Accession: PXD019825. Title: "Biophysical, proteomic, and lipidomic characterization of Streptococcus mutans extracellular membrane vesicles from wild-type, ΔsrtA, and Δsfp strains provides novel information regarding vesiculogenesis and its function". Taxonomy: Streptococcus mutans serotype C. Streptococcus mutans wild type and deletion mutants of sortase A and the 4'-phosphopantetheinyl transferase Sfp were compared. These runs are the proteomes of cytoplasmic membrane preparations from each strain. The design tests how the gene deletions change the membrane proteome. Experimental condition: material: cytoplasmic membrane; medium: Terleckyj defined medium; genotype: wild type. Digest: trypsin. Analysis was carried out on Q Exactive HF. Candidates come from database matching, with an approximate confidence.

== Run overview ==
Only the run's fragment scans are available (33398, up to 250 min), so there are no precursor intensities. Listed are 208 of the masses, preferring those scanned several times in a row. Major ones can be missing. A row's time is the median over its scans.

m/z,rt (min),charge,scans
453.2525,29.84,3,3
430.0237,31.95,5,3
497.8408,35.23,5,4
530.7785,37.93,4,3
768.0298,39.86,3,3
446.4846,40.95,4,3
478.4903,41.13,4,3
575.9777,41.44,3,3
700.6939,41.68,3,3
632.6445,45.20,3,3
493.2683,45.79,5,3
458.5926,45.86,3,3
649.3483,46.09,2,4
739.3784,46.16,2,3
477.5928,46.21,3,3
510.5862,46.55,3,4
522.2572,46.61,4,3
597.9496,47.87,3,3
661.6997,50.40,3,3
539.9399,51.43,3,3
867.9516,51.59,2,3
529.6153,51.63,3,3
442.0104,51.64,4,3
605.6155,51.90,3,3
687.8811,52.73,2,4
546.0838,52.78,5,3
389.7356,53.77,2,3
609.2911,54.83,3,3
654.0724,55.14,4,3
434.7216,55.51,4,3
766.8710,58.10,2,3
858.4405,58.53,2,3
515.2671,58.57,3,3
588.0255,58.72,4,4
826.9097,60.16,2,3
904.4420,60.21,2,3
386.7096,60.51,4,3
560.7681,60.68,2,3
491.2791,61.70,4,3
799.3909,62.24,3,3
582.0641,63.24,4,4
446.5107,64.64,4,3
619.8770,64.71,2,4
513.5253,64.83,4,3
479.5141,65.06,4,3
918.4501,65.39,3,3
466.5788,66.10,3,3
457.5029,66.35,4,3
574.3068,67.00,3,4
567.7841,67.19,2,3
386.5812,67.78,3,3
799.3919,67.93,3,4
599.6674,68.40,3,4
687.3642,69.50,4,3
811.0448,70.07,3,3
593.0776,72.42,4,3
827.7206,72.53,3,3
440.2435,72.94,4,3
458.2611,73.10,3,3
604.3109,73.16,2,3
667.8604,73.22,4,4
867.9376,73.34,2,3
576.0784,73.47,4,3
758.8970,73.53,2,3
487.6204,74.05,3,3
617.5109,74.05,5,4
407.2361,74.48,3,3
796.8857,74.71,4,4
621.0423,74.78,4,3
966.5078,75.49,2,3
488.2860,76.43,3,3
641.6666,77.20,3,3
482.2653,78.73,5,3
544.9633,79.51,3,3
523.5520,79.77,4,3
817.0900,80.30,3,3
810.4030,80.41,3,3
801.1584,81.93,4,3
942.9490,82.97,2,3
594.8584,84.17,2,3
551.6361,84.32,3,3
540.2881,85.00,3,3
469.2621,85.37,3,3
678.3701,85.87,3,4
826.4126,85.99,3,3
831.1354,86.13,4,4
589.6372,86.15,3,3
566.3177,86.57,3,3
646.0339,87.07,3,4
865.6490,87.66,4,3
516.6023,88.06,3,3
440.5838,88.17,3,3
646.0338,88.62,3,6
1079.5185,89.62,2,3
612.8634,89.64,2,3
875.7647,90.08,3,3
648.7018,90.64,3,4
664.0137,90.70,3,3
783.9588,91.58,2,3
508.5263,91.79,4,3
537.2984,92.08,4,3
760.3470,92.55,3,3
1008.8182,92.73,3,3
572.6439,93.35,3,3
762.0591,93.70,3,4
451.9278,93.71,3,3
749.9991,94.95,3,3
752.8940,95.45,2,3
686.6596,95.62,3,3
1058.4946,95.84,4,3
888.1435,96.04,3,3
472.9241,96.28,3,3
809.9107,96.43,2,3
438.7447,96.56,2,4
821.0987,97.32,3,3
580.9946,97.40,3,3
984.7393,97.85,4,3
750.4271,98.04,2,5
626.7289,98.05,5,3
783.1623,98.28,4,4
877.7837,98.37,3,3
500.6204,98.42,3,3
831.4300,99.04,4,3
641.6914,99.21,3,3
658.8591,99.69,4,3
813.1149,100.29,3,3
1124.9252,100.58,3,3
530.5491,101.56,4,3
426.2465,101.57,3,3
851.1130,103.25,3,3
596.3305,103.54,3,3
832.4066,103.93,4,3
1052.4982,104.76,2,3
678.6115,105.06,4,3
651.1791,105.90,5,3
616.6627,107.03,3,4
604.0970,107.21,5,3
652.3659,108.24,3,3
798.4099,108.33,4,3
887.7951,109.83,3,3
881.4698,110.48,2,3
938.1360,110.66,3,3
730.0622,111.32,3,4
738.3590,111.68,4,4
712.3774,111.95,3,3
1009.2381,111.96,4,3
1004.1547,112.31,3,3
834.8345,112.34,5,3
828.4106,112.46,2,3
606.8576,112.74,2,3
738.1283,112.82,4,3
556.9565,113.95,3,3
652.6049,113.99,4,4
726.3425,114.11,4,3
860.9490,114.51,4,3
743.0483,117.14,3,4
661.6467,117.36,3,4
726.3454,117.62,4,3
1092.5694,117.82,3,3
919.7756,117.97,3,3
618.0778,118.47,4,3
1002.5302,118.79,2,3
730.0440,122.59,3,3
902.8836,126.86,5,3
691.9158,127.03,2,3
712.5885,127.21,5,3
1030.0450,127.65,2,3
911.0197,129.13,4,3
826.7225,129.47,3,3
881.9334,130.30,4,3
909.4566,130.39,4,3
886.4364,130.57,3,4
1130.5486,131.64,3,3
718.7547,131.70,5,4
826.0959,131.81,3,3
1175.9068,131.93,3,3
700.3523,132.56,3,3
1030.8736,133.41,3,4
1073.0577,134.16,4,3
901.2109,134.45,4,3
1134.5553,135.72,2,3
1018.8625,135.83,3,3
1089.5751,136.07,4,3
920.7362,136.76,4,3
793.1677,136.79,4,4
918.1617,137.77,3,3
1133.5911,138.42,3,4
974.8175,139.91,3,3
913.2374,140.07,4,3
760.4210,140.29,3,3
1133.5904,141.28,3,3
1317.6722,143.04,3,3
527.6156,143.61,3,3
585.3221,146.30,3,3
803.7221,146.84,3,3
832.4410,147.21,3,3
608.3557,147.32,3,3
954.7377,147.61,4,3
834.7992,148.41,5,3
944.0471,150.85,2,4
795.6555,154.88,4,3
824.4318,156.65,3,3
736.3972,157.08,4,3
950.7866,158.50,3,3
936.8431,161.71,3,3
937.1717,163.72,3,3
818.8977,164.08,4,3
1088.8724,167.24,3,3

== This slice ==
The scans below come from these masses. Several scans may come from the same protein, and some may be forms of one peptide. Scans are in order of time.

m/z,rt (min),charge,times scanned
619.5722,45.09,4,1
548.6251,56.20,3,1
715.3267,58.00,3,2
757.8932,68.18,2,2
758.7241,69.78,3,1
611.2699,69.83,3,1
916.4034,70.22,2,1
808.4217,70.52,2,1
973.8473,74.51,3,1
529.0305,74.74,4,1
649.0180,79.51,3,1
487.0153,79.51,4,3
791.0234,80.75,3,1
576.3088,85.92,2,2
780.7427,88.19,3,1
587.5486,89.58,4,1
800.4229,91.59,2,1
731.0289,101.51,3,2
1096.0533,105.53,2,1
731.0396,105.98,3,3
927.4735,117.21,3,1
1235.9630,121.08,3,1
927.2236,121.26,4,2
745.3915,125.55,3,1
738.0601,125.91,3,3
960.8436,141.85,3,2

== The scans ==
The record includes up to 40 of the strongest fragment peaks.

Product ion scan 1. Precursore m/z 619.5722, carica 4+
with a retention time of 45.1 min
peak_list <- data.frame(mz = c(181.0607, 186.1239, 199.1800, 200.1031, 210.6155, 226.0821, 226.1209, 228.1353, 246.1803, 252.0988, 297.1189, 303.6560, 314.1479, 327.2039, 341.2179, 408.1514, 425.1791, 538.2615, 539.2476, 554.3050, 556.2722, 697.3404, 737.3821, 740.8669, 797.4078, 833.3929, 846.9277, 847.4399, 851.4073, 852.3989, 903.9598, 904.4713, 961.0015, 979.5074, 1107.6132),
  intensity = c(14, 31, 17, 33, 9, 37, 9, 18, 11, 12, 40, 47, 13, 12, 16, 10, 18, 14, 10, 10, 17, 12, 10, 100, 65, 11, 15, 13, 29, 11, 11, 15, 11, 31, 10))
Marked peaks: y2 at 246.1803 | y8 at 851.4073 | y9 at 979.5074 | y10 at 1107.6132 | y10++ at 554.3050 | y13++ at 697.3404 | y14++ at 740.8669 | y15++ at 797.4078 | y16++ at 846.9277 | y17++ at 903.9598 | b5 at 556.2722 | y8-H2O at 833.3929 | b2-H2O at 226.0821 | b3-H2O at 297.1189 | b4-H2O at 425.1791 | b5-H2O at 538.2615 | b5-NH3 at 539.2476 | int AQ at 200.1031 | int LN at 228.1353 | int NAQ at 314.1479 | int LNV at 327.2039 | int LLN at 341.2179
Best candidate: ENAQLLNVISGNDKKDSTSSQVK (90%)
Source protein: Glutamyl-tRNA(Gln) amidotransferase subunit A (gatA, Q8DSG5)

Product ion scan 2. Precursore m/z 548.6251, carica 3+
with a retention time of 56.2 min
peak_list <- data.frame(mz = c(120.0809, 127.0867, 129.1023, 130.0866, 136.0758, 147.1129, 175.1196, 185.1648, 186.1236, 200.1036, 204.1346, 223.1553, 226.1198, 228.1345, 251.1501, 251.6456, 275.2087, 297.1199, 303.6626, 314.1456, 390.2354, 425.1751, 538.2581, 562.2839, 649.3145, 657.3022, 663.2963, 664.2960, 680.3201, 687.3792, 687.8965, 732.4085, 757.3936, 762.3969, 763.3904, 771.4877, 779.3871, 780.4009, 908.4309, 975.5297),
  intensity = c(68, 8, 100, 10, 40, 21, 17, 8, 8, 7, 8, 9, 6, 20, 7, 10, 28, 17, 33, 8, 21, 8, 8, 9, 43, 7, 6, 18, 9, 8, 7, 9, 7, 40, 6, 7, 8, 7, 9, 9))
Marked peaks: y1 at 147.1129 | y2 at 275.2087 | y3 at 390.2354 | y5 at 562.2839 | y6 at 649.3145 | y7 at 762.3969 | y1-H2O at 129.1023 | y1-NH3 at 130.0866 | b3-H2O at 297.1199 | b4-H2O at 425.1751 | b5-H2O at 538.2581 | int NAQ at 314.1456
Best candidate: ENAQLLNVISGN[+0.9840]DKK (98%)
Source protein: Glutamyl-tRNA(Gln) amidotransferase subunit A (gatA, Q8DSG5)

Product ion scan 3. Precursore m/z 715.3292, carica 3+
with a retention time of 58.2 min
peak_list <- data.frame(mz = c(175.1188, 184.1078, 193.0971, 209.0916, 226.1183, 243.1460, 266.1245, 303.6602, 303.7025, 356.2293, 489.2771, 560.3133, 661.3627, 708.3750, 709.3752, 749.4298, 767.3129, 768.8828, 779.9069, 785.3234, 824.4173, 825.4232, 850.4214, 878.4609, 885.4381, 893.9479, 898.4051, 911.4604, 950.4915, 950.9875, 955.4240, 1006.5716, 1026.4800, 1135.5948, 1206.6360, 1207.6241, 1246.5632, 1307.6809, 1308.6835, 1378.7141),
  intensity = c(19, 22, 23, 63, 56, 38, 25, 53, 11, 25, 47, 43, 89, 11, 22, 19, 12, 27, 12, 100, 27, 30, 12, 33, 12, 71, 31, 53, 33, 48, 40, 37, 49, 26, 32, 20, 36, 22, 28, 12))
Marked peaks: y1 at 175.1188 | y4 at 489.2771 | y5 at 560.3133 | y6 at 661.3627 | y7 at 824.4173 | y8 at 911.4604 | y9 at 1026.4800 | y11 at 1246.5632 | b2 at 266.1245 | b7 at 785.3234 | b8 at 898.4051 | b9 at 955.4240 | b7-H2O at 767.3129
Best candidate: HQTMTADIGYDSYTASINR (99%)
Source protein: Lipoprotein (IGS65_006560, A0AAX1K0W3)

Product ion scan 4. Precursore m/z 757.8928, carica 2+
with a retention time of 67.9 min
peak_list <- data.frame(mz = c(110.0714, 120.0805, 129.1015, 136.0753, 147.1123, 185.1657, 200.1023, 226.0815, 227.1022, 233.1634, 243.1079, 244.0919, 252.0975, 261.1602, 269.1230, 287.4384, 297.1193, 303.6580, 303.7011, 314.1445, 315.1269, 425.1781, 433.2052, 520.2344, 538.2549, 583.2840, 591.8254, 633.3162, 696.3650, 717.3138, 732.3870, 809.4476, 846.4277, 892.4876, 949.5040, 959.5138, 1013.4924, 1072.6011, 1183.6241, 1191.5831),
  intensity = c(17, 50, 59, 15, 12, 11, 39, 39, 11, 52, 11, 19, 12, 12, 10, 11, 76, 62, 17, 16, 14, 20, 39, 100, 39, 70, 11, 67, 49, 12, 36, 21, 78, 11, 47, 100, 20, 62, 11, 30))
Against scan 2, this peptide measures about 129.08 Da lighter. Shared peaks include that scan's y1. Shifted by that mass: scan 2's y5 to 433.2052 (y4 here), y6 to 520.2344 (y5 here), y7 to 633.3162 (y6 here).
Marked peaks: y1 at 147.1123 | y4 at 433.2052 | y5 at 520.2344 | y6 at 633.3162 | y7 at 732.3870 | y8 at 846.4277 | y9 at 959.5138 | y10 at 1072.6011 | b2 at 244.0919 | b3 at 315.1269 | y1-H2O at 129.1015 | y11-NH3 at 1183.6241 | y11-H2O++ at 591.8254 | b2-H2O at 226.0815 | b3-H2O at 297.1193 | b4-H2O at 425.1781 | b5-H2O at 538.2549 | int AQ at 200.1023 | int NAQ at 314.1445
Best candidate: ENAQLLNVISGNDK (99%)
Source protein: Glutamyl-tRNA(Gln) amidotransferase subunit A (gatA, Q8DSG5)

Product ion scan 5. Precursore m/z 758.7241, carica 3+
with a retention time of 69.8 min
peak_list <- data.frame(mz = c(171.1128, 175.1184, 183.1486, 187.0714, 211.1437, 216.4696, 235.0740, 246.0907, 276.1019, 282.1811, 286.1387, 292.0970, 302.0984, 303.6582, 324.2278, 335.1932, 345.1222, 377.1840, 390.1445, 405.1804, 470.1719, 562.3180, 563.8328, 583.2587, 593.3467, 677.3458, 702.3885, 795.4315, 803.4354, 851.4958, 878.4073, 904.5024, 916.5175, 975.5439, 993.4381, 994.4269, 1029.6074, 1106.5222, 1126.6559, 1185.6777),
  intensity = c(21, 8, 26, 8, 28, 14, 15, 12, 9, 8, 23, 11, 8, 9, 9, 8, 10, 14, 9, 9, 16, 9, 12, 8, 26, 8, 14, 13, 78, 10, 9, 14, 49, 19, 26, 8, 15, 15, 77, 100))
Marked peaks: y3 at 335.1932 | y5 at 562.3180 | y6 at 677.3458 | y8 at 904.5024 | y9 at 975.5439 | y11 at 1185.6777 | y11++ at 593.3467 | y15++ at 795.4315 | b2 at 171.1128 | b3 at 286.1387 | int PLA at 282.1811 | int M[+15.9949]SG at 292.0970 | int DAD at 302.0984 | int IPL at 324.2278 | int M[+15.9949]SGI at 405.1804
Best candidate: GIDADNVM[+15.9949]SGIPLAVKDNISTK (90%)
Source protein: Glutamyl-tRNA(Gln) amidotransferase subunit A (gatA, Q8DSG5)
Likely interfering peptide: SGMNPLITNSLVNR/2 at m/z 758.40, with y1 at 175.1184 | b3 at 276.1019 | b4 at 390.1445 | y6 at 702.3885 | y7 at 803.4354 | y8 at 916.5175 | y9 at 1029.6074 | y10 at 1126.6559

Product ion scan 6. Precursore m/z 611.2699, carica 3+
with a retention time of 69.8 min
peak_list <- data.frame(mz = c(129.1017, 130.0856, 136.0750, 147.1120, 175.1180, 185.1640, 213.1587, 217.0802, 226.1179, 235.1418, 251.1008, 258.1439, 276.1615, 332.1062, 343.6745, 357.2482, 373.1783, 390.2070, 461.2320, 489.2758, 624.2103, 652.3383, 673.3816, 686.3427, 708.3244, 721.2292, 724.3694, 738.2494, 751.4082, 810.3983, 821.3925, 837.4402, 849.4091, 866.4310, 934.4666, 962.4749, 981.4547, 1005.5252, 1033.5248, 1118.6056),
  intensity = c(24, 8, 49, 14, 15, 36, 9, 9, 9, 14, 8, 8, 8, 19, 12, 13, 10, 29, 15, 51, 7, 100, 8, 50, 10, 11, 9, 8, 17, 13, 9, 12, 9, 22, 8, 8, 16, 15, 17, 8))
Marked peaks: y1 at 175.1180 | y2 at 276.1615 | y3 at 390.2070 | y4 at 489.2758 | y5 at 652.3383 | y6 at 751.4082 | y7 at 866.4310 | y8 at 981.4547 | b2 at 217.0802 | b3 at 332.1062 | b5 at 624.2103 | b6 at 738.2494 | y3-NH3 at 373.1783 | y7-NH3 at 849.4091 | b6-NH3 at 721.2292 | imm. Y at 136.0750
Best candidate: TDDYENLDDVYVNTR (99%)
Source protein: Glutamyl-tRNA(Gln) amidotransferase subunit A (gatA, Q8DSG5)

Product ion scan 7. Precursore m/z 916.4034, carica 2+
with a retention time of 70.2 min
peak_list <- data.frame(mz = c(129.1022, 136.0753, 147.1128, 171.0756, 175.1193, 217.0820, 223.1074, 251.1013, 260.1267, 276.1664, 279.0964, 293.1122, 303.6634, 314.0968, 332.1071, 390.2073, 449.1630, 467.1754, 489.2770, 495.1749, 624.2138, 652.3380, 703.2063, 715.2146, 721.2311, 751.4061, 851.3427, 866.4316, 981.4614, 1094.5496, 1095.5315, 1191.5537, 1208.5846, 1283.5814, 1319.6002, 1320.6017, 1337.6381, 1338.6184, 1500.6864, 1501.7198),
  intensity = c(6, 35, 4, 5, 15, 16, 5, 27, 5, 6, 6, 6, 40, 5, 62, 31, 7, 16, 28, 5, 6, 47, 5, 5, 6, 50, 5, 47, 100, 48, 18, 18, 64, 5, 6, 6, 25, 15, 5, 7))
The same neutral mass as scan 6, at another charge and at about the same time. Shared peaks include that scan's y1, y2, y3, y4, y5, y6, y7 and y8.
Marked peaks: y1 at 175.1193 | y2 at 276.1664 | y3 at 390.2073 | y4 at 489.2770 | y5 at 652.3380 | y6 at 751.4061 | y7 at 866.4316 | y8 at 981.4614 | y9 at 1094.5496 | y10 at 1208.5846 | y11 at 1337.6381 | y12 at 1500.6864 | b2 at 217.0820 | b3 at 332.1071 | b4 at 495.1749 | b5 at 624.2138 | b7 at 851.3427 | y10-NH3 at 1191.5537 | y11-H2O at 1319.6002 | y11-NH3 at 1320.6017 | b3-H2O at 314.0968 | b6-NH3 at 721.2311 | a4 at 467.1754 | int DY-CO at 251.1013 | int DY at 279.0964 | int YE at 293.1122 | imm. Y at 136.0753
Best candidate: TDDYENLDDVYVNTR (99%)
Source protein: Glutamyl-tRNA(Gln) amidotransferase subunit A (gatA, Q8DSG5)

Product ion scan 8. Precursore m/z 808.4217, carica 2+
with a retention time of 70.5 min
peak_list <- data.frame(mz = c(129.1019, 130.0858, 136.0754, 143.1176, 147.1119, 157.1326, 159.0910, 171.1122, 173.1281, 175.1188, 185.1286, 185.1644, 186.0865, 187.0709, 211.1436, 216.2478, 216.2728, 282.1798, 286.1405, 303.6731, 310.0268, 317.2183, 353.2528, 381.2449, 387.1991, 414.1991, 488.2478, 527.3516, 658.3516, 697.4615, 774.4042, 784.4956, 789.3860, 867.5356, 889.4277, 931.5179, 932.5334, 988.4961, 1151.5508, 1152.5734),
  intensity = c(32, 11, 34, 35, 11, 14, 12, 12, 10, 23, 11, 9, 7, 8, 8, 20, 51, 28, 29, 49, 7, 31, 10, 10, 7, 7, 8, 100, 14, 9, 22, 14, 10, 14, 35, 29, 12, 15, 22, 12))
Relative to scan 5, the neutral mass is about 658.32 Da lighter. Recurring here: scan 5's b2 and b3. Shifted by that mass: scan 5's y9 to 317.2183 (y3 here), y11 to 527.3516 (y5 here).
Marked peaks: y1 at 147.1119 | y3 at 317.2183 | y5 at 527.3516 | y7 at 697.4615 | y8 at 784.4956 | y9 at 931.5179 | b2 at 171.1122 | b3 at 286.1405 | y1-H2O at 129.1019 | y1-NH3 at 130.0858 | a2 at 143.1176 | int PLA at 282.1798
Best candidate: GIDADNVM[+15.9949]SGIPLAVK (99%)
Source protein: Glutamyl-tRNA(Gln) amidotransferase subunit A (gatA, Q8DSG5)

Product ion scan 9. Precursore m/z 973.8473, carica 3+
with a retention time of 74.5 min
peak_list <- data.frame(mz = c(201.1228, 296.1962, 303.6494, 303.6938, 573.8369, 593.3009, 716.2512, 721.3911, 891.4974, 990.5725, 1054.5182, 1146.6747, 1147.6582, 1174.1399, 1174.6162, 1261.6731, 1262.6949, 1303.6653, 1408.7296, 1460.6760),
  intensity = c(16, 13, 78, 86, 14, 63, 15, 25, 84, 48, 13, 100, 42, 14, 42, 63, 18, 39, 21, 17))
Marked peaks: y5 at 593.3009 | y6 at 721.3911 | y8 at 891.4974 | y9 at 990.5725 | y11 at 1146.6747 | y11++ at 573.8369 | y12 at 1261.6731 | y23++ at 1174.1399 | y26++ at 1303.6653 | b2 at 201.1228 | b3-H2O at 296.1962
Best candidate: LSLGSDTGGSIRQPAAFN[+0.9840]GVVGIKPTYGR (90%)
Source protein: Glutamyl-tRNA(Gln) amidotransferase subunit A (gatA, Q8DSG5)

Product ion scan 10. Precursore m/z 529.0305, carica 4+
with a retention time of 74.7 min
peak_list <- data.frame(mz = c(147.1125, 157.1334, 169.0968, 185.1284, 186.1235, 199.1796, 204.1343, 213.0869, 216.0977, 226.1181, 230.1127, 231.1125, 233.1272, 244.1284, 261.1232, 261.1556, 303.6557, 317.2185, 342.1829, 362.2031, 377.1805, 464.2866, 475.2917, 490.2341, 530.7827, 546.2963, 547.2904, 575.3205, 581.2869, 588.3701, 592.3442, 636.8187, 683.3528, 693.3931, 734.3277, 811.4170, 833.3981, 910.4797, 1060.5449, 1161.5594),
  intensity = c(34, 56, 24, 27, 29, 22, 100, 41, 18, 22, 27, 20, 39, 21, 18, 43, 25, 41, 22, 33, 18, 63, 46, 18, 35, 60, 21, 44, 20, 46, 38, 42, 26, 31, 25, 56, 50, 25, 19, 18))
Marked peaks: y1 at 147.1125 | y2 at 204.1343 | y3 at 317.2185 | y4 at 464.2866 | y5 at 592.3442 | y6 at 693.3931 | b2 at 244.1284 | b7 at 734.3277 | b8 at 833.3981 | b10++ at 530.7827 | b12++ at 636.8187 | y2-H2O at 186.1235 | y5-NH3 at 575.3205 | b2-H2O at 226.1181 | int PD at 213.0869 | int SQ at 216.0977 | int TQ at 230.1127 | int FTQ at 377.1805
Best candidate: KDSTSSQVKVPDFTQFIGK isolated at M+1 (99%)
Source protein: Glutamyl-tRNA(Gln) amidotransferase subunit A (gatA, Q8DSG5)

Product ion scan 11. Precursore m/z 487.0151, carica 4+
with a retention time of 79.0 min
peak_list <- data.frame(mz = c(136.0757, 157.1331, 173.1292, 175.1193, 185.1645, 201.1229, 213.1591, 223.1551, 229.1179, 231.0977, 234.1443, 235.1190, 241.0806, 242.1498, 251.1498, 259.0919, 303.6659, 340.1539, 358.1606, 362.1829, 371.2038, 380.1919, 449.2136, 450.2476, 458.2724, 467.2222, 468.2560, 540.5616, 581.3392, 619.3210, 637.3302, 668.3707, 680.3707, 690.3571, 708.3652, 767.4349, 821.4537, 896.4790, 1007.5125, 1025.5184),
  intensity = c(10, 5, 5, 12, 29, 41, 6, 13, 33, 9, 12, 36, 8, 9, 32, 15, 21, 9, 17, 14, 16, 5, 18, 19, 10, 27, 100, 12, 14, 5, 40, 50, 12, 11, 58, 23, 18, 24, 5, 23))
Marked peaks: y2 at 234.1443 | y3 at 371.2038 | y4 at 468.2560 | y5 at 581.3392 | y6 at 668.3707 | y7 at 767.4349 | y8 at 896.4790 | y9 at 1025.5184 | b2 at 251.1498 | b3 at 380.1919 | b4 at 467.2222 | b6 at 637.3302 | b7 at 708.3652 | b8 at 821.4537 | y4-H2O at 450.2476 | y9-H2O at 1007.5125 | b3-H2O at 362.1829 | b4-H2O at 449.2136 | b6-H2O at 619.3210 | b7-H2O at 690.3571 | a2 at 223.1551 | a7 at 680.3707 | int SL-CO at 173.1292 | int IV-CO at 185.1645 | int SL at 201.1229 | int IV at 213.1591 | int VE at 229.1179 | int EE-CO at 231.0977 | int PH at 235.1190 | int EE-H2O at 241.0806 | int LGA at 242.1498 | int EE at 259.0919 | int VEE at 358.1606
Best candidate: HLESLGAIVEEVSLPHSK (99%)
Source protein: Glutamyl-tRNA(Gln) amidotransferase subunit A (gatA, Q8DSG5)

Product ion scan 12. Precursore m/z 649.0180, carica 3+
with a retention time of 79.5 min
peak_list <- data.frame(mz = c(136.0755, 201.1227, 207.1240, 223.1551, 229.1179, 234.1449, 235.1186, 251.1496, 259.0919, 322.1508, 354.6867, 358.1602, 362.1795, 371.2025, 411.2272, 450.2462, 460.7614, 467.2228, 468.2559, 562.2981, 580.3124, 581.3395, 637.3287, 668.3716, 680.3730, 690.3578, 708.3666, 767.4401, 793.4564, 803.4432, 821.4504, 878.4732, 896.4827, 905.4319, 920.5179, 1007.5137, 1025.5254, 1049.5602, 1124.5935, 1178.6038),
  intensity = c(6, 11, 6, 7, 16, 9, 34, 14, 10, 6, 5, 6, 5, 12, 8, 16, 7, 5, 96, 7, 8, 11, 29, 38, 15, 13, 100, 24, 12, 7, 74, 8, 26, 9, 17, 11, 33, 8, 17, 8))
The same neutral mass as scan 11, at another charge. Shared peaks include that scan's y2, y3, y4, y5, y6, y7, y8 and y9.
Marked peaks: y2 at 234.1449 | y3 at 371.2025 | y4 at 468.2559 | y5 at 581.3395 | y6 at 668.3716 | y7 at 767.4401 | y8 at 896.4827 | y9 at 1025.5254 | y10 at 1124.5935 | b2 at 251.1496 | b4 at 467.2228 | b5 at 580.3124 | b6 at 637.3287 | b7 at 708.3666 | b7++ at 354.6867 | b8 at 821.4504 | b8++ at 411.2272 | b9 at 920.5179 | b9++ at 460.7614 | b10 at 1049.5602 | b11 at 1178.6038 | y4-H2O at 450.2462 | y8-H2O at 878.4732 | y9-H2O at 1007.5137 | b3-H2O at 362.1795 | b5-H2O at 562.2981 | b7-H2O at 690.3578 | b8-H2O at 803.4432 | a2 at 223.1551 | a7 at 680.3730 | a8 at 793.4564 | int SL at 201.1227 | int PH-CO at 207.1240 | int VE at 229.1179 | int PH at 235.1186 | int EE at 259.0919 | int PHS at 322.1508 | int VEE at 358.1602
Best candidate: HLESLGAIVEEVSLPHSK (99%)
Source protein: Glutamyl-tRNA(Gln) amidotransferase subunit A (gatA, Q8DSG5)

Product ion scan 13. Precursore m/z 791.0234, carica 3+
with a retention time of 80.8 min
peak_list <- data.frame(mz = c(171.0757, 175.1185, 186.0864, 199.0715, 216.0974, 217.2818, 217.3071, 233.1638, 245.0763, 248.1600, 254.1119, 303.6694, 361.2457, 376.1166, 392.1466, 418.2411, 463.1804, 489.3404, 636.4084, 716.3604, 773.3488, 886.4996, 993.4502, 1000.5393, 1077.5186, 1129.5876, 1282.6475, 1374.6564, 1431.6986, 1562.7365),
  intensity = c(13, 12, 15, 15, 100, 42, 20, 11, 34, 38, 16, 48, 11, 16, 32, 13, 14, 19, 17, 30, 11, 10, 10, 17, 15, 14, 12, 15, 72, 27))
Marked peaks: y2 at 248.1600 | y3 at 361.2457 | y4 at 489.3404 | y5 at 636.4084 | y7 at 886.4996 | y8 at 1000.5393 | y9 at 1129.5876 | y13 at 1431.6986 | y13++ at 716.3604 | y14 at 1562.7365 | b2 at 216.0974 | b2-NH3 at 199.0715 | int DE at 245.0763 | int MDE at 376.1166 | int DEF at 392.1466 | int DEFA at 463.1804
Best candidate: TNMDEFAMGGSTENSYFKLTK (99%)
Source protein: Glutamyl-tRNA(Gln) amidotransferase subunit A (gatA, Q8DSG5)

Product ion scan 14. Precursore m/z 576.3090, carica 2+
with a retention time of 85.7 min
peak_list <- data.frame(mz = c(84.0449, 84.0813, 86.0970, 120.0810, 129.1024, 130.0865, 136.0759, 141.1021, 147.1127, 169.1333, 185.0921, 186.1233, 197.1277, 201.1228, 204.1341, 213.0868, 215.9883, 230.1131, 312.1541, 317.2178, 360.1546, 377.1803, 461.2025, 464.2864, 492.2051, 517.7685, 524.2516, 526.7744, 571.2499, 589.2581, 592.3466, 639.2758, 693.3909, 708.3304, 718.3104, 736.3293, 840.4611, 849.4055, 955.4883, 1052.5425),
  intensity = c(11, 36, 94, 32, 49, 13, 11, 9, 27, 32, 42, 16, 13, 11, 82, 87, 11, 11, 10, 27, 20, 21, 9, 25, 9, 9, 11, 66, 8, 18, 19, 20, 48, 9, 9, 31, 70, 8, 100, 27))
Marked peaks: y1 at 147.1127 | y2 at 204.1341 | y3 at 317.2178 | y4 at 464.2864 | y5 at 592.3466 | y6 at 693.3909 | y7 at 840.4611 | y8 at 955.4883 | y9 at 1052.5425 | y9++ at 526.7744 | b2 at 197.1277 | b3 at 312.1541 | y1-H2O at 129.1024 | y1-NH3 at 130.0865 | y2-H2O at 186.1233 | y9-H2O++ at 517.7685 | a2 at 169.1333 | int PD-CO at 185.0921 | int PD at 213.0868 | int TQ at 230.1131 | int PDF at 360.1546 | int FTQ at 377.1803 | int PDFT at 461.2025 | int DFTQ at 492.2051 | int FTQF at 524.2516 | int PDFTQ at 589.2581 | int PDFTQF at 736.3293 | imm. Q-NH3 at 84.0449 | imm. K-NH3 at 84.0813 | imm. L/I at 86.0970 | imm. F at 120.0810
Best candidate: VPDFTQFIGK (99%)
Source protein: Glutamyl-tRNA(Gln) amidotransferase subunit A (gatA, Q8DSG5)

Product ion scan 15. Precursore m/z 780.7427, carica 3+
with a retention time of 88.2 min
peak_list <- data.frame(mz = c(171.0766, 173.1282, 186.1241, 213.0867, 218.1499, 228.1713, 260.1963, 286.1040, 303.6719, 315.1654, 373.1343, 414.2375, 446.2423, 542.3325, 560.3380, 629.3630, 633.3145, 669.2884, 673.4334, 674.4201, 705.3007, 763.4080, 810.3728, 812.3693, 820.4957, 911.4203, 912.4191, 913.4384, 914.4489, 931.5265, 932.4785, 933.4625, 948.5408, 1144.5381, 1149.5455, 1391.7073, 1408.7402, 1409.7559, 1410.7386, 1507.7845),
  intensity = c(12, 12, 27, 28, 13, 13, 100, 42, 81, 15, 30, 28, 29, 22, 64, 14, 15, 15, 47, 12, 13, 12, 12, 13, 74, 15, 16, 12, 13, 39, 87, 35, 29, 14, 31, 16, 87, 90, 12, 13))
Marked peaks: y2 at 260.1963 | y5 at 560.3380 | y6 at 673.4334 | y7 at 820.4957 | y8 at 948.5408 | y12 at 1408.7402 | b7 at 705.3007 | b9 at 932.4785 | b11 at 1144.5381 | y5-H2O at 542.3325 | y8-NH3 at 931.5265 | y12-NH3 at 1391.7073 | b3-H2O at 286.1040 | b4-H2O at 373.1343 | b9-H2O at 914.4489 | int GK at 186.1241 | int PD at 213.0867 | int VK at 228.1713 | int SQV at 315.1654 | y12 13C at 1409.7559
Best candidate: DSTSSQVKVPDFTQFIGKDIK (90%)
Source protein: Glutamyl-tRNA(Gln) amidotransferase subunit A (gatA, Q8DSG5)

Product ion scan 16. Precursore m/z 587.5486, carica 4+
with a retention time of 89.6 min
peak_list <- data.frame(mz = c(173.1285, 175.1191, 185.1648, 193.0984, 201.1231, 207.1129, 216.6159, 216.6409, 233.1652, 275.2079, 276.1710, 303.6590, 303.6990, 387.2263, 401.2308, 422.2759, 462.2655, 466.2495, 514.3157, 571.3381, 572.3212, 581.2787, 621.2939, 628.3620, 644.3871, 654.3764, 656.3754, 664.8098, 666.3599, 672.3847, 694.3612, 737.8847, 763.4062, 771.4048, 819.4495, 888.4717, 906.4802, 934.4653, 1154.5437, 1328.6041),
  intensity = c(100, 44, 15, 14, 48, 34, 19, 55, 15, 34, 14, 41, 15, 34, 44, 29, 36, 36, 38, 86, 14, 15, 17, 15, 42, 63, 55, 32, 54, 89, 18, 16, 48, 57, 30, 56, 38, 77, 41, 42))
Marked peaks: y2 at 275.2079 | y3 at 422.2759 | y5 at 656.3754 | y6 at 771.4048 | y7 at 934.4653 | y9 at 1154.5437 | y10++ at 621.2939 | y11 at 1328.6041 | y11++ at 664.8098 | b3 at 401.2308 | b3++ at 201.1231 | b4 at 514.3157 | b5 at 571.3381 | b6 at 672.3847 | b7 at 819.4495 | b8 at 906.4802 | b6-H2O at 654.3764 | b8-H2O at 888.4717 | a6 at 644.3871 | int FK at 276.1710
Best candidate: RIMLGTFSLSSGYYDAYFKK (99%)
Source protein: Glutamyl-tRNA(Gln) amidotransferase subunit A (gatA, Q8DSG5)

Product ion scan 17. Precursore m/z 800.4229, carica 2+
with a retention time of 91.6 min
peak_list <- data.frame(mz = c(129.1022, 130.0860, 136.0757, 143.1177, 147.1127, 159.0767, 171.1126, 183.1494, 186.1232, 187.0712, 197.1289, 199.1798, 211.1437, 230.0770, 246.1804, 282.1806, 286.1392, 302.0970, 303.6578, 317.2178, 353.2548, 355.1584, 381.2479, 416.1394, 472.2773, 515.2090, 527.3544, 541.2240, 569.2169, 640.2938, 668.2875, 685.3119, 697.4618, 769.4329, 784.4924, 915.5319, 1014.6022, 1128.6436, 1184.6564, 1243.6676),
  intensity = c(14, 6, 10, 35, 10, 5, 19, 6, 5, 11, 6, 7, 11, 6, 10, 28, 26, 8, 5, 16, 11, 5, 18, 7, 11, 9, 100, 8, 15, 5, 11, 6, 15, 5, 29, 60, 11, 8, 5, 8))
Relative to scan 8, this peptide measures about 16.00 Da lighter. Shared peaks include that scan's b2, b3, y1, y3, y5, y7 and y8. Moved by the same mass: scan 8's y9 to 915.5319.
Marked peaks: y1 at 147.1127 | y2 at 246.1804 | y3 at 317.2178 | y5 at 527.3544 | y7 at 697.4618 | y8 at 784.4924 | y9 at 915.5319 | y10 at 1014.6022 | y11 at 1128.6436 | y12 at 1243.6676 | b2 at 171.1126 | b3 at 286.1392 | b7 at 685.3119 | y1-H2O at 129.1022 | y1-NH3 at 130.0860 | b6-NH3 at 569.2169 | b7-NH3 at 668.2875 | a2 at 143.1177 | int DA-CO at 159.0767 | int IP-CO at 183.1494 | int DA at 187.0712 | int IP at 211.1437 | int DN at 230.0770 | int PLA at 282.1806 | int DAD at 302.0970 | int GIPL at 381.2479 | int DADN at 416.1394
Best candidate: GIDADNVMSGIPLAVK (99%)
Source protein: Glutamyl-tRNA(Gln) amidotransferase subunit A (gatA, Q8DSG5)

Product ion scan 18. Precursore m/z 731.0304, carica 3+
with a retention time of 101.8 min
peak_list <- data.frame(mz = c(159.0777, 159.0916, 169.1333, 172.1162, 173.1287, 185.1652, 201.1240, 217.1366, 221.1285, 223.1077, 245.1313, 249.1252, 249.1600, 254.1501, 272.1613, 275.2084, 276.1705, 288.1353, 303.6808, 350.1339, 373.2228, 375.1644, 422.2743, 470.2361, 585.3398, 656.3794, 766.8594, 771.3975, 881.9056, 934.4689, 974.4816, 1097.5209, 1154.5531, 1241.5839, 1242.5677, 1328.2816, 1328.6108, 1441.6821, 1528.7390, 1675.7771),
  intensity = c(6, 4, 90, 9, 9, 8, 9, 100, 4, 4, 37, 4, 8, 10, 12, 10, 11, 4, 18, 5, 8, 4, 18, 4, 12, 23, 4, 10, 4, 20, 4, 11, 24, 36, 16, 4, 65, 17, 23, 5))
Compared with scan 16, the neutral mass is about 156.10 Da lighter. Recurring here: scan 16's y2, y3, y5, y6, y7, y9 and y11. Moved by the same mass: scan 16's b3 to 245.1313 (b2 here).
Marked peaks: y2 at 275.2084 | y3 at 422.2743 | y4 at 585.3398 | y5 at 656.3794 | y6 at 771.3975 | y7 at 934.4689 | y8 at 1097.5209 | y9 at 1154.5531 | y10 at 1241.5839 | y11 at 1328.6108 | y12 at 1441.6821 | y13 at 1528.7390 | y14 at 1675.7771 | b2 at 245.1313 | a2 at 217.1366 | int GT at 159.0777 | int SL-CO at 173.1287 | int SL at 201.1240 | int TF-CO at 221.1285 | int TF at 249.1252 | int LGT-H2O at 254.1501 | int LGT at 272.1613 | int FK at 276.1705 | int YDA at 350.1339
Best candidate: IMLGTFSLSSGYYDAYFKK (99%)
Source protein: Glutamyl-tRNA(Gln) amidotransferase subunit A (gatA, Q8DSG5)

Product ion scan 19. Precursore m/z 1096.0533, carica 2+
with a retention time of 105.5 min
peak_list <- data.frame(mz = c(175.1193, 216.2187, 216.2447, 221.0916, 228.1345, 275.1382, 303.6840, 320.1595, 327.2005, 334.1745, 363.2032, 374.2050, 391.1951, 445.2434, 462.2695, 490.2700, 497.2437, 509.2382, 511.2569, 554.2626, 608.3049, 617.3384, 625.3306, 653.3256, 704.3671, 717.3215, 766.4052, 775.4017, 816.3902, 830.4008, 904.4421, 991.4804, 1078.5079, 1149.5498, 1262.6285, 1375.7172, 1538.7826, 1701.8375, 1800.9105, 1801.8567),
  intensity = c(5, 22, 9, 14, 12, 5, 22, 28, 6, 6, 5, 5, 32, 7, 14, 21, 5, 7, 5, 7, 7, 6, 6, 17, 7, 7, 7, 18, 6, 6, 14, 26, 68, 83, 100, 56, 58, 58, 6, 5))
Marked peaks: y1 at 175.1193 | y5 at 617.3384 | y6 at 704.3671 | y7 at 775.4017 | y8 at 904.4421 | y9 at 991.4804 | y10 at 1078.5079 | y11 at 1149.5498 | y12 at 1262.6285 | y13 at 1375.7172 | y14 at 1538.7826 | y15 at 1701.8375 | y16 at 1800.9105 | b2 at 221.0916 | b3 at 320.1595 | b4 at 391.1951 | b5 at 490.2700 | b6 at 653.3256 | b7 at 816.3902 | a4 at 363.2032 | a5 at 462.2695 | a6 at 625.3306 | int NL at 228.1345 | int GVAV at 327.2005 | int AVY at 334.1745
Best candidate: YGVAVYYIIASSEASSNLQR (99%)
Source protein: Glutamyl-tRNA(Gln) amidotransferase subunit A (gatA, Q8DSG5)

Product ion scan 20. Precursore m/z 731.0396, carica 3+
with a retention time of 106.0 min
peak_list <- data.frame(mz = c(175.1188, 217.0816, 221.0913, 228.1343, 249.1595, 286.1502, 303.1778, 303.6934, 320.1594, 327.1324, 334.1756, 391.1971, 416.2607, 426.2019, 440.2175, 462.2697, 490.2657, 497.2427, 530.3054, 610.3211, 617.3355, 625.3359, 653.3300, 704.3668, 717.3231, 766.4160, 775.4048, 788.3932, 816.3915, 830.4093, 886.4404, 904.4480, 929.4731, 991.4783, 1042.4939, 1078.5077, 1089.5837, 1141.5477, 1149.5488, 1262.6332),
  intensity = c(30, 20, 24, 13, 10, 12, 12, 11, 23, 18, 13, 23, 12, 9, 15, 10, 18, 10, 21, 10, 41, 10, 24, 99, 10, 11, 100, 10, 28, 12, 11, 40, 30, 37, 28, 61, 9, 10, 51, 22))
The same neutral mass as scan 19, at another charge and at about the same time. The peaks in common include that scan's y5, y6, y7, y8, y9, y10, y11 and y12.
Marked peaks: y1 at 175.1188 | y2 at 303.1778 | y3 at 416.2607 | y4 at 530.3054 | y5 at 617.3355 | y6 at 704.3668 | y7 at 775.4048 | y8 at 904.4480 | y9 at 991.4783 | y10 at 1078.5077 | y11 at 1149.5488 | y12 at 1262.6332 | b2 at 221.0913 | b3 at 320.1594 | b4 at 391.1971 | b5 at 490.2657 | b6 at 653.3300 | b7 at 816.3915 | b8 at 929.4731 | y2-NH3 at 286.1502 | y8-H2O at 886.4404 | a5 at 462.2697 | a6 at 625.3359 | a7 at 788.3932 | int SE at 217.0816 | int NL at 228.1343 | int YY at 327.1324 | int AVY at 334.1756 | int VYY at 426.2019 | int YYI at 440.2175 | int AVYY at 497.2427
Best candidate: YGVAVYYIIASSEASSNLQR (99%)
Source protein: Glutamyl-tRNA(Gln) amidotransferase subunit A (gatA, Q8DSG5)

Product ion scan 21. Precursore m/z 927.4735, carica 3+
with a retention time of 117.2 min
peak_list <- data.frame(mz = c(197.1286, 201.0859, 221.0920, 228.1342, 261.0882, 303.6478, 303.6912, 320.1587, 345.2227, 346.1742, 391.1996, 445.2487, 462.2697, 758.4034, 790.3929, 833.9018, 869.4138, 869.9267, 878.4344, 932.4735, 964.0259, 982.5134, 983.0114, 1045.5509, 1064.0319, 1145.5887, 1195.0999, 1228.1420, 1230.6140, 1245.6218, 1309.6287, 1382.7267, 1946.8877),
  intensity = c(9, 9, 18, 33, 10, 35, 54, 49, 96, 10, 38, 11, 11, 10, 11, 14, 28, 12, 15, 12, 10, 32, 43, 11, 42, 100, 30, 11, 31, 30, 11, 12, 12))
Marked peaks: y3 at 345.2227 | y14++ at 790.3929 | y15++ at 833.9018 | y16++ at 869.4138 | y18++ at 982.5134 | y19++ at 1064.0319 | y20++ at 1145.5887 | y21++ at 1195.0999 | y22++ at 1230.6140 | b2 at 221.0920 | b3 at 320.1587 | b4 at 391.1996 | int EA at 201.0859 | int NL at 228.1342 | y18++ 13C at 983.0114
Best candidate: YGVAVYYIIASSEASSNLQRFDGIR isolated at M+1 (90%)
Source protein: Glutamyl-tRNA(Gln) amidotransferase subunit A (gatA, Q8DSG5)

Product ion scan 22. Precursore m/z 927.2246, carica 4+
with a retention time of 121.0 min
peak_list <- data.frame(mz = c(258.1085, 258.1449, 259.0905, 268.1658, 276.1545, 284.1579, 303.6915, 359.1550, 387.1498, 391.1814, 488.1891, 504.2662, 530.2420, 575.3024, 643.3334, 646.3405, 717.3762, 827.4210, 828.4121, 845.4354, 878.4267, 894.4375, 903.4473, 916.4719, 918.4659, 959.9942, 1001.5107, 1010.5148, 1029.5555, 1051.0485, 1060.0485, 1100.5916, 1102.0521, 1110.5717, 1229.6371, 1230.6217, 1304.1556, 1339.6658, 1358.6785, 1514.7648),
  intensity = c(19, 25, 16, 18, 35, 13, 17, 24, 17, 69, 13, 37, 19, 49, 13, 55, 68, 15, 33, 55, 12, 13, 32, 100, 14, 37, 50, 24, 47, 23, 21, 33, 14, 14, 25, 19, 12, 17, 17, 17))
Marked peaks: y2 at 276.1545 | y3 at 391.1814 | y4 at 504.2662 | y5 at 575.3024 | y6 at 646.3405 | y7 at 717.3762 | y8 at 845.4354 | y9 at 916.4719 | y10 at 1029.5555 | y11 at 1100.5916 | y12 at 1229.6371 | y13 at 1358.6785 | b5 at 530.2420 | b6 at 643.3334 | b13 at 1514.7648 | b16++ at 903.4473 | b17++ at 959.9942 | b18++ at 1010.5148 | b19++ at 1060.0485 | b20++ at 1110.5717 | y2-H2O at 258.1449 | y8-H2O at 827.4210 | y8-NH3 at 828.4121 | b3-H2O at 268.1658 | b18-H2O++ at 1001.5107 | b19-H2O++ at 1051.0485 | b20-NH3++ at 1102.0521 | int QE at 258.1085 | int EE at 259.0905 | int TQE at 359.1550 | int QEE at 387.1498
Best candidate: ATLEDIKEREETVGSFITVTQEEALAQAAAIDEK (99%)
Source protein: Glutamyl-tRNA(Gln) amidotransferase subunit A (gatA, Q8DSG5)

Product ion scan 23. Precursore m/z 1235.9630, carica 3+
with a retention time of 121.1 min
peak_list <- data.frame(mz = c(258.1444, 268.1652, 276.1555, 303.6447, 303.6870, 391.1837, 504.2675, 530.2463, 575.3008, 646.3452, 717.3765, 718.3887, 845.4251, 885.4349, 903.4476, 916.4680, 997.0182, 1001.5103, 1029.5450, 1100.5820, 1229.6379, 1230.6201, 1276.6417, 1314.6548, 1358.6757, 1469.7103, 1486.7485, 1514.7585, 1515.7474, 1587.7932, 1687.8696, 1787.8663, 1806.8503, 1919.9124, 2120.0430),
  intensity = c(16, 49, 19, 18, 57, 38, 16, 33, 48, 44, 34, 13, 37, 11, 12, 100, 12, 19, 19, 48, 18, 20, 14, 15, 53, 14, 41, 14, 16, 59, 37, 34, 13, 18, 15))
Same neutral mass as scan 22, at another charge and at about the same time. Recurring here: that scan's y6, y7, y8, y9, y10, y11, y12 and y13.
Marked peaks: y2 at 276.1555 | y3 at 391.1837 | y4 at 504.2675 | y5 at 575.3008 | y6 at 646.3452 | y7 at 717.3765 | y8 at 845.4251 | y9 at 916.4680 | y10 at 1029.5450 | y11 at 1100.5820 | y12 at 1229.6379 | y13 at 1358.6757 | y14 at 1486.7485 | y15 at 1587.7932 | b5 at 530.2463 | b11 at 1314.6548 | b13 at 1514.7585 | b16++ at 903.4476 | y2-H2O at 258.1444 | y14-NH3 at 1469.7103 | y17-H2O++ at 885.4349 | b3-H2O at 268.1652 | b16-H2O at 1787.8663 | b18-H2O++ at 1001.5103 | b22-NH3++ at 1230.6201
Best candidate: ATLEDIKEREETVGSFITVTQEEALAQAAAIDEK (99%)
Source protein: Glutamyl-tRNA(Gln) amidotransferase subunit A (gatA, Q8DSG5)

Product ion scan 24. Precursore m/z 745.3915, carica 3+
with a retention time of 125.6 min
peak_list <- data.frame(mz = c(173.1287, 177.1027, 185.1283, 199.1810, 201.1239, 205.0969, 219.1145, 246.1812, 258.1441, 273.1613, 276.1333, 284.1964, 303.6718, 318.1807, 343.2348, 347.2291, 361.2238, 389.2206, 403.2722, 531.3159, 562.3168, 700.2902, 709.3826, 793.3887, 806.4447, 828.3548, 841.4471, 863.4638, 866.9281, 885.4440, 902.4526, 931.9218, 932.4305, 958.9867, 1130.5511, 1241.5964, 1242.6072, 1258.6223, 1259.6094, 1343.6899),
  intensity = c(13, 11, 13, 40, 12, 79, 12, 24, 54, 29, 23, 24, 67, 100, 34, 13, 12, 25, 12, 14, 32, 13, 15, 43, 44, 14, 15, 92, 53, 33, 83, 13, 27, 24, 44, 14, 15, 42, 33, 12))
Marked peaks: y2 at 246.1812 | y3 at 347.2291 | y5 at 562.3168 | y6 at 709.3826 | y7 at 806.4447 | y8 at 863.4638 | y11 at 1241.5964 | y15++ at 793.3887 | y16++ at 866.9281 | y17++ at 902.4526 | y18++ at 958.9867 | b2 at 205.0969 | b3 at 318.1807 | b11 at 1130.5511 | b12 at 1258.6223 | a2 at 177.1027 | int SL-CO at 173.1287 | int IA at 185.1283 | int SL at 201.1239 | int AF at 219.1145 | int AFG at 276.1333 | int GLI at 284.1964 | int IAFG at 389.2206 | y11 13C at 1242.6072
Best candidate: FGLIAFGSSLDQIGPFSQTVK plus a sodium ion in place of a proton (+21.982 Da), site not determined (90%)
Source protein: Glutamyl-tRNA(Gln) amidotransferase subunit A (gatA, Q8DSG5)

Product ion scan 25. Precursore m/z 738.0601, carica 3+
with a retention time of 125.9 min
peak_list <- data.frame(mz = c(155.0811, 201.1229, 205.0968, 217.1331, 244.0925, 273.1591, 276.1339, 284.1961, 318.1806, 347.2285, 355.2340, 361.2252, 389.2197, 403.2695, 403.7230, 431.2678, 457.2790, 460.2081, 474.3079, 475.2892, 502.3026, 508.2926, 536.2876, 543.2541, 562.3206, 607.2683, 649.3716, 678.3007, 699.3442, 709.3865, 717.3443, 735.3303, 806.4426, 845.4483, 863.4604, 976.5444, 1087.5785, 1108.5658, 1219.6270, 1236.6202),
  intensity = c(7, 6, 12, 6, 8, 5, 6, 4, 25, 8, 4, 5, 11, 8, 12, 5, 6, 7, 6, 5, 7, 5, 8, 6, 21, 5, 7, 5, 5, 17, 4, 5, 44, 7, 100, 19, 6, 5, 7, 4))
Against scan 24, this peptide measures about 21.99 Da lighter. Recurring here: scan 24's b2, b3, y3, y5, y6, y7 and y8. Shifted by that mass: that scan's b11 to 1108.5658, b12 to 1236.6202, y11 to 1219.6270.
Marked peaks: y3 at 347.2285 | y4 at 475.2892 | y5 at 562.3206 | y6 at 709.3865 | y7 at 806.4426 | y7++ at 403.7230 | y8 at 863.4604 | y9 at 976.5444 | y11 at 1219.6270 | b2 at 205.0968 | b3 at 318.1806 | b4 at 431.2678 | b5 at 502.3026 | b6 at 649.3716 | b11 at 1108.5658 | b12 at 1236.6202 | y4-H2O at 457.2790 | y8-H2O at 845.4483 | y10-NH3 at 1087.5785 | a4 at 403.2695 | a5 at 474.3079 | int GP at 155.0811 | int SL at 201.1229 | int DQ at 244.0925 | int AFG at 276.1339 | int GLI at 284.1961 | int GLIA at 355.2340 | int IAFG at 389.2197
Best candidate: FGLIAFGSSLDQIGPFSQTVK (99%)
Source protein: Glutamyl-tRNA(Gln) amidotransferase subunit A (gatA, Q8DSG5)

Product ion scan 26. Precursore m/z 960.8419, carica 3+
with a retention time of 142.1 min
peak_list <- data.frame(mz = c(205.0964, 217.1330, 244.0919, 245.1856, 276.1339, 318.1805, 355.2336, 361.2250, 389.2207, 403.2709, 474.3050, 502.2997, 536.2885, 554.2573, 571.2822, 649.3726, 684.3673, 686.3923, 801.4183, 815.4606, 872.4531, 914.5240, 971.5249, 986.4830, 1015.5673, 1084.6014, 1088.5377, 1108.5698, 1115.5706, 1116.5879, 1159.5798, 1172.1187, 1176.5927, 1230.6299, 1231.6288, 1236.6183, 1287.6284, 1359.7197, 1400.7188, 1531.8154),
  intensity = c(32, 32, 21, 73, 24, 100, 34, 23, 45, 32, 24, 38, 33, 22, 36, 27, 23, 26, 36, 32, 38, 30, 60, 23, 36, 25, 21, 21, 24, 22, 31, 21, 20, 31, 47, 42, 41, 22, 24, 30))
Relative to scan 25, this peptide measures about 668.35 Da heavier. Shared peaks include that scan's b2, b3, b5, b6, b11 and b12. Shifted by that mass: scan 25's y3 to 1015.5673 (y9 here), y8 to 1531.8154 (y14 here).
Marked peaks: y2 at 245.1856 | y7 at 815.4606 | y8 at 914.5240 | y9 at 1015.5673 | y14 at 1531.8154 | y21++ at 1116.5879 | b2 at 205.0964 | b3 at 318.1805 | b5 at 502.2997 | b6 at 649.3726 | b11 at 1108.5698 | b12 at 1236.6183 | y3-H2O at 355.2336 | y12-H2O at 1359.7197 | a5 at 474.3050 | int AFG at 276.1339 | int IAFG at 389.2207
Best candidate: FGLIAFGSSLDQIGPFSQTVKENAQLL (90%)
Source protein: Glutamyl-tRNA(Gln) amidotransferase subunit A (gatA, Q8DSG5)

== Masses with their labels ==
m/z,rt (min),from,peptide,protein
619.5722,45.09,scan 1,ENAQLLNVISGNDKKDSTSSQVK,gatA
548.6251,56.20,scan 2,ENAQLLNVISGN[+0.9840]DKK,gatA
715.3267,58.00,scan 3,HQTMTADIGYDSYTASINR,Lipoprotein (A0AAX1K0W3)
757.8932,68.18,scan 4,ENAQLLNVISGNDK,gatA
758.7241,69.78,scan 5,GIDADNVM[+15.9949]SGIPLAVKDNISTK,gatA
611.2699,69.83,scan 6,TDDYENLDDVYVNTR,gatA
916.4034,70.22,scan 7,TDDYENLDDVYVNTR,gatA
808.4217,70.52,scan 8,GIDADNVM[+15.9949]SGIPLAVK,gatA
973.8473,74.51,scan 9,LSLGSDTGGSIRQPAAFN[+0.9840]GVVGIKPTYGR,gatA
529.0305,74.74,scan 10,KDSTSSQVKVPDFTQFIGK isolated at M+1,gatA
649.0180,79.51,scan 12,HLESLGAIVEEVSLPHSK,gatA
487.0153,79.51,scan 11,HLESLGAIVEEVSLPHSK,gatA
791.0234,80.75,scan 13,TNMDEFAMGGSTENSYFKLTK,gatA
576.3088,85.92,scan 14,VPDFTQFIGK,gatA
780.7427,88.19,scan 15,DSTSSQVKVPDFTQFIGKDIK,gatA
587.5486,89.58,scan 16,RIMLGTFSLSSGYYDAYFKK,gatA
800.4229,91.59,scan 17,GIDADNVMSGIPLAVK,gatA
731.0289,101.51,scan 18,IMLGTFSLSSGYYDAYFKK,gatA
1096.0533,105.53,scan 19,YGVAVYYIIASSEASSNLQR,gatA
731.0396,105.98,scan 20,YGVAVYYIIASSEASSNLQR,gatA
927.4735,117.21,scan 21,YGVAVYYIIASSEASSNLQRFDGIR isolated at M+1,gatA
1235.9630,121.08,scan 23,ATLEDIKEREETVGSFITVTQEEALAQAAAIDEK,gatA
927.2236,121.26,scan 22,ATLEDIKEREETVGSFITVTQEEALAQAAAIDEK,gatA
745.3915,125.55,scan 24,"FGLIAFGSSLDQIGPFSQTVK plus a sodium ion in place of a proton (+21.982 Da), site not determined",gatA
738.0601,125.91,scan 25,FGLIAFGSSLDQIGPFSQTVK,gatA
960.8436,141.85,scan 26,FGLIAFGSSLDQIGPFSQTVKENAQLL,gatA

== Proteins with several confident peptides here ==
- Scans 1, 2, 4, 5, 6, 7, 8, 9, 10, 11, 12, 13, 14, 15, 16, 17, 18, 19, 20, 21, 22, 23, 24, 25 and 26: 19 peptides of Glutamyl-tRNA(Gln) amidotransferase subunit A (gatA, Q8DSG5). These scans cover residues 28-83, 120-140, 167-195, 199-255, 284-326, 331-345 and 356-375 of its 488 residues.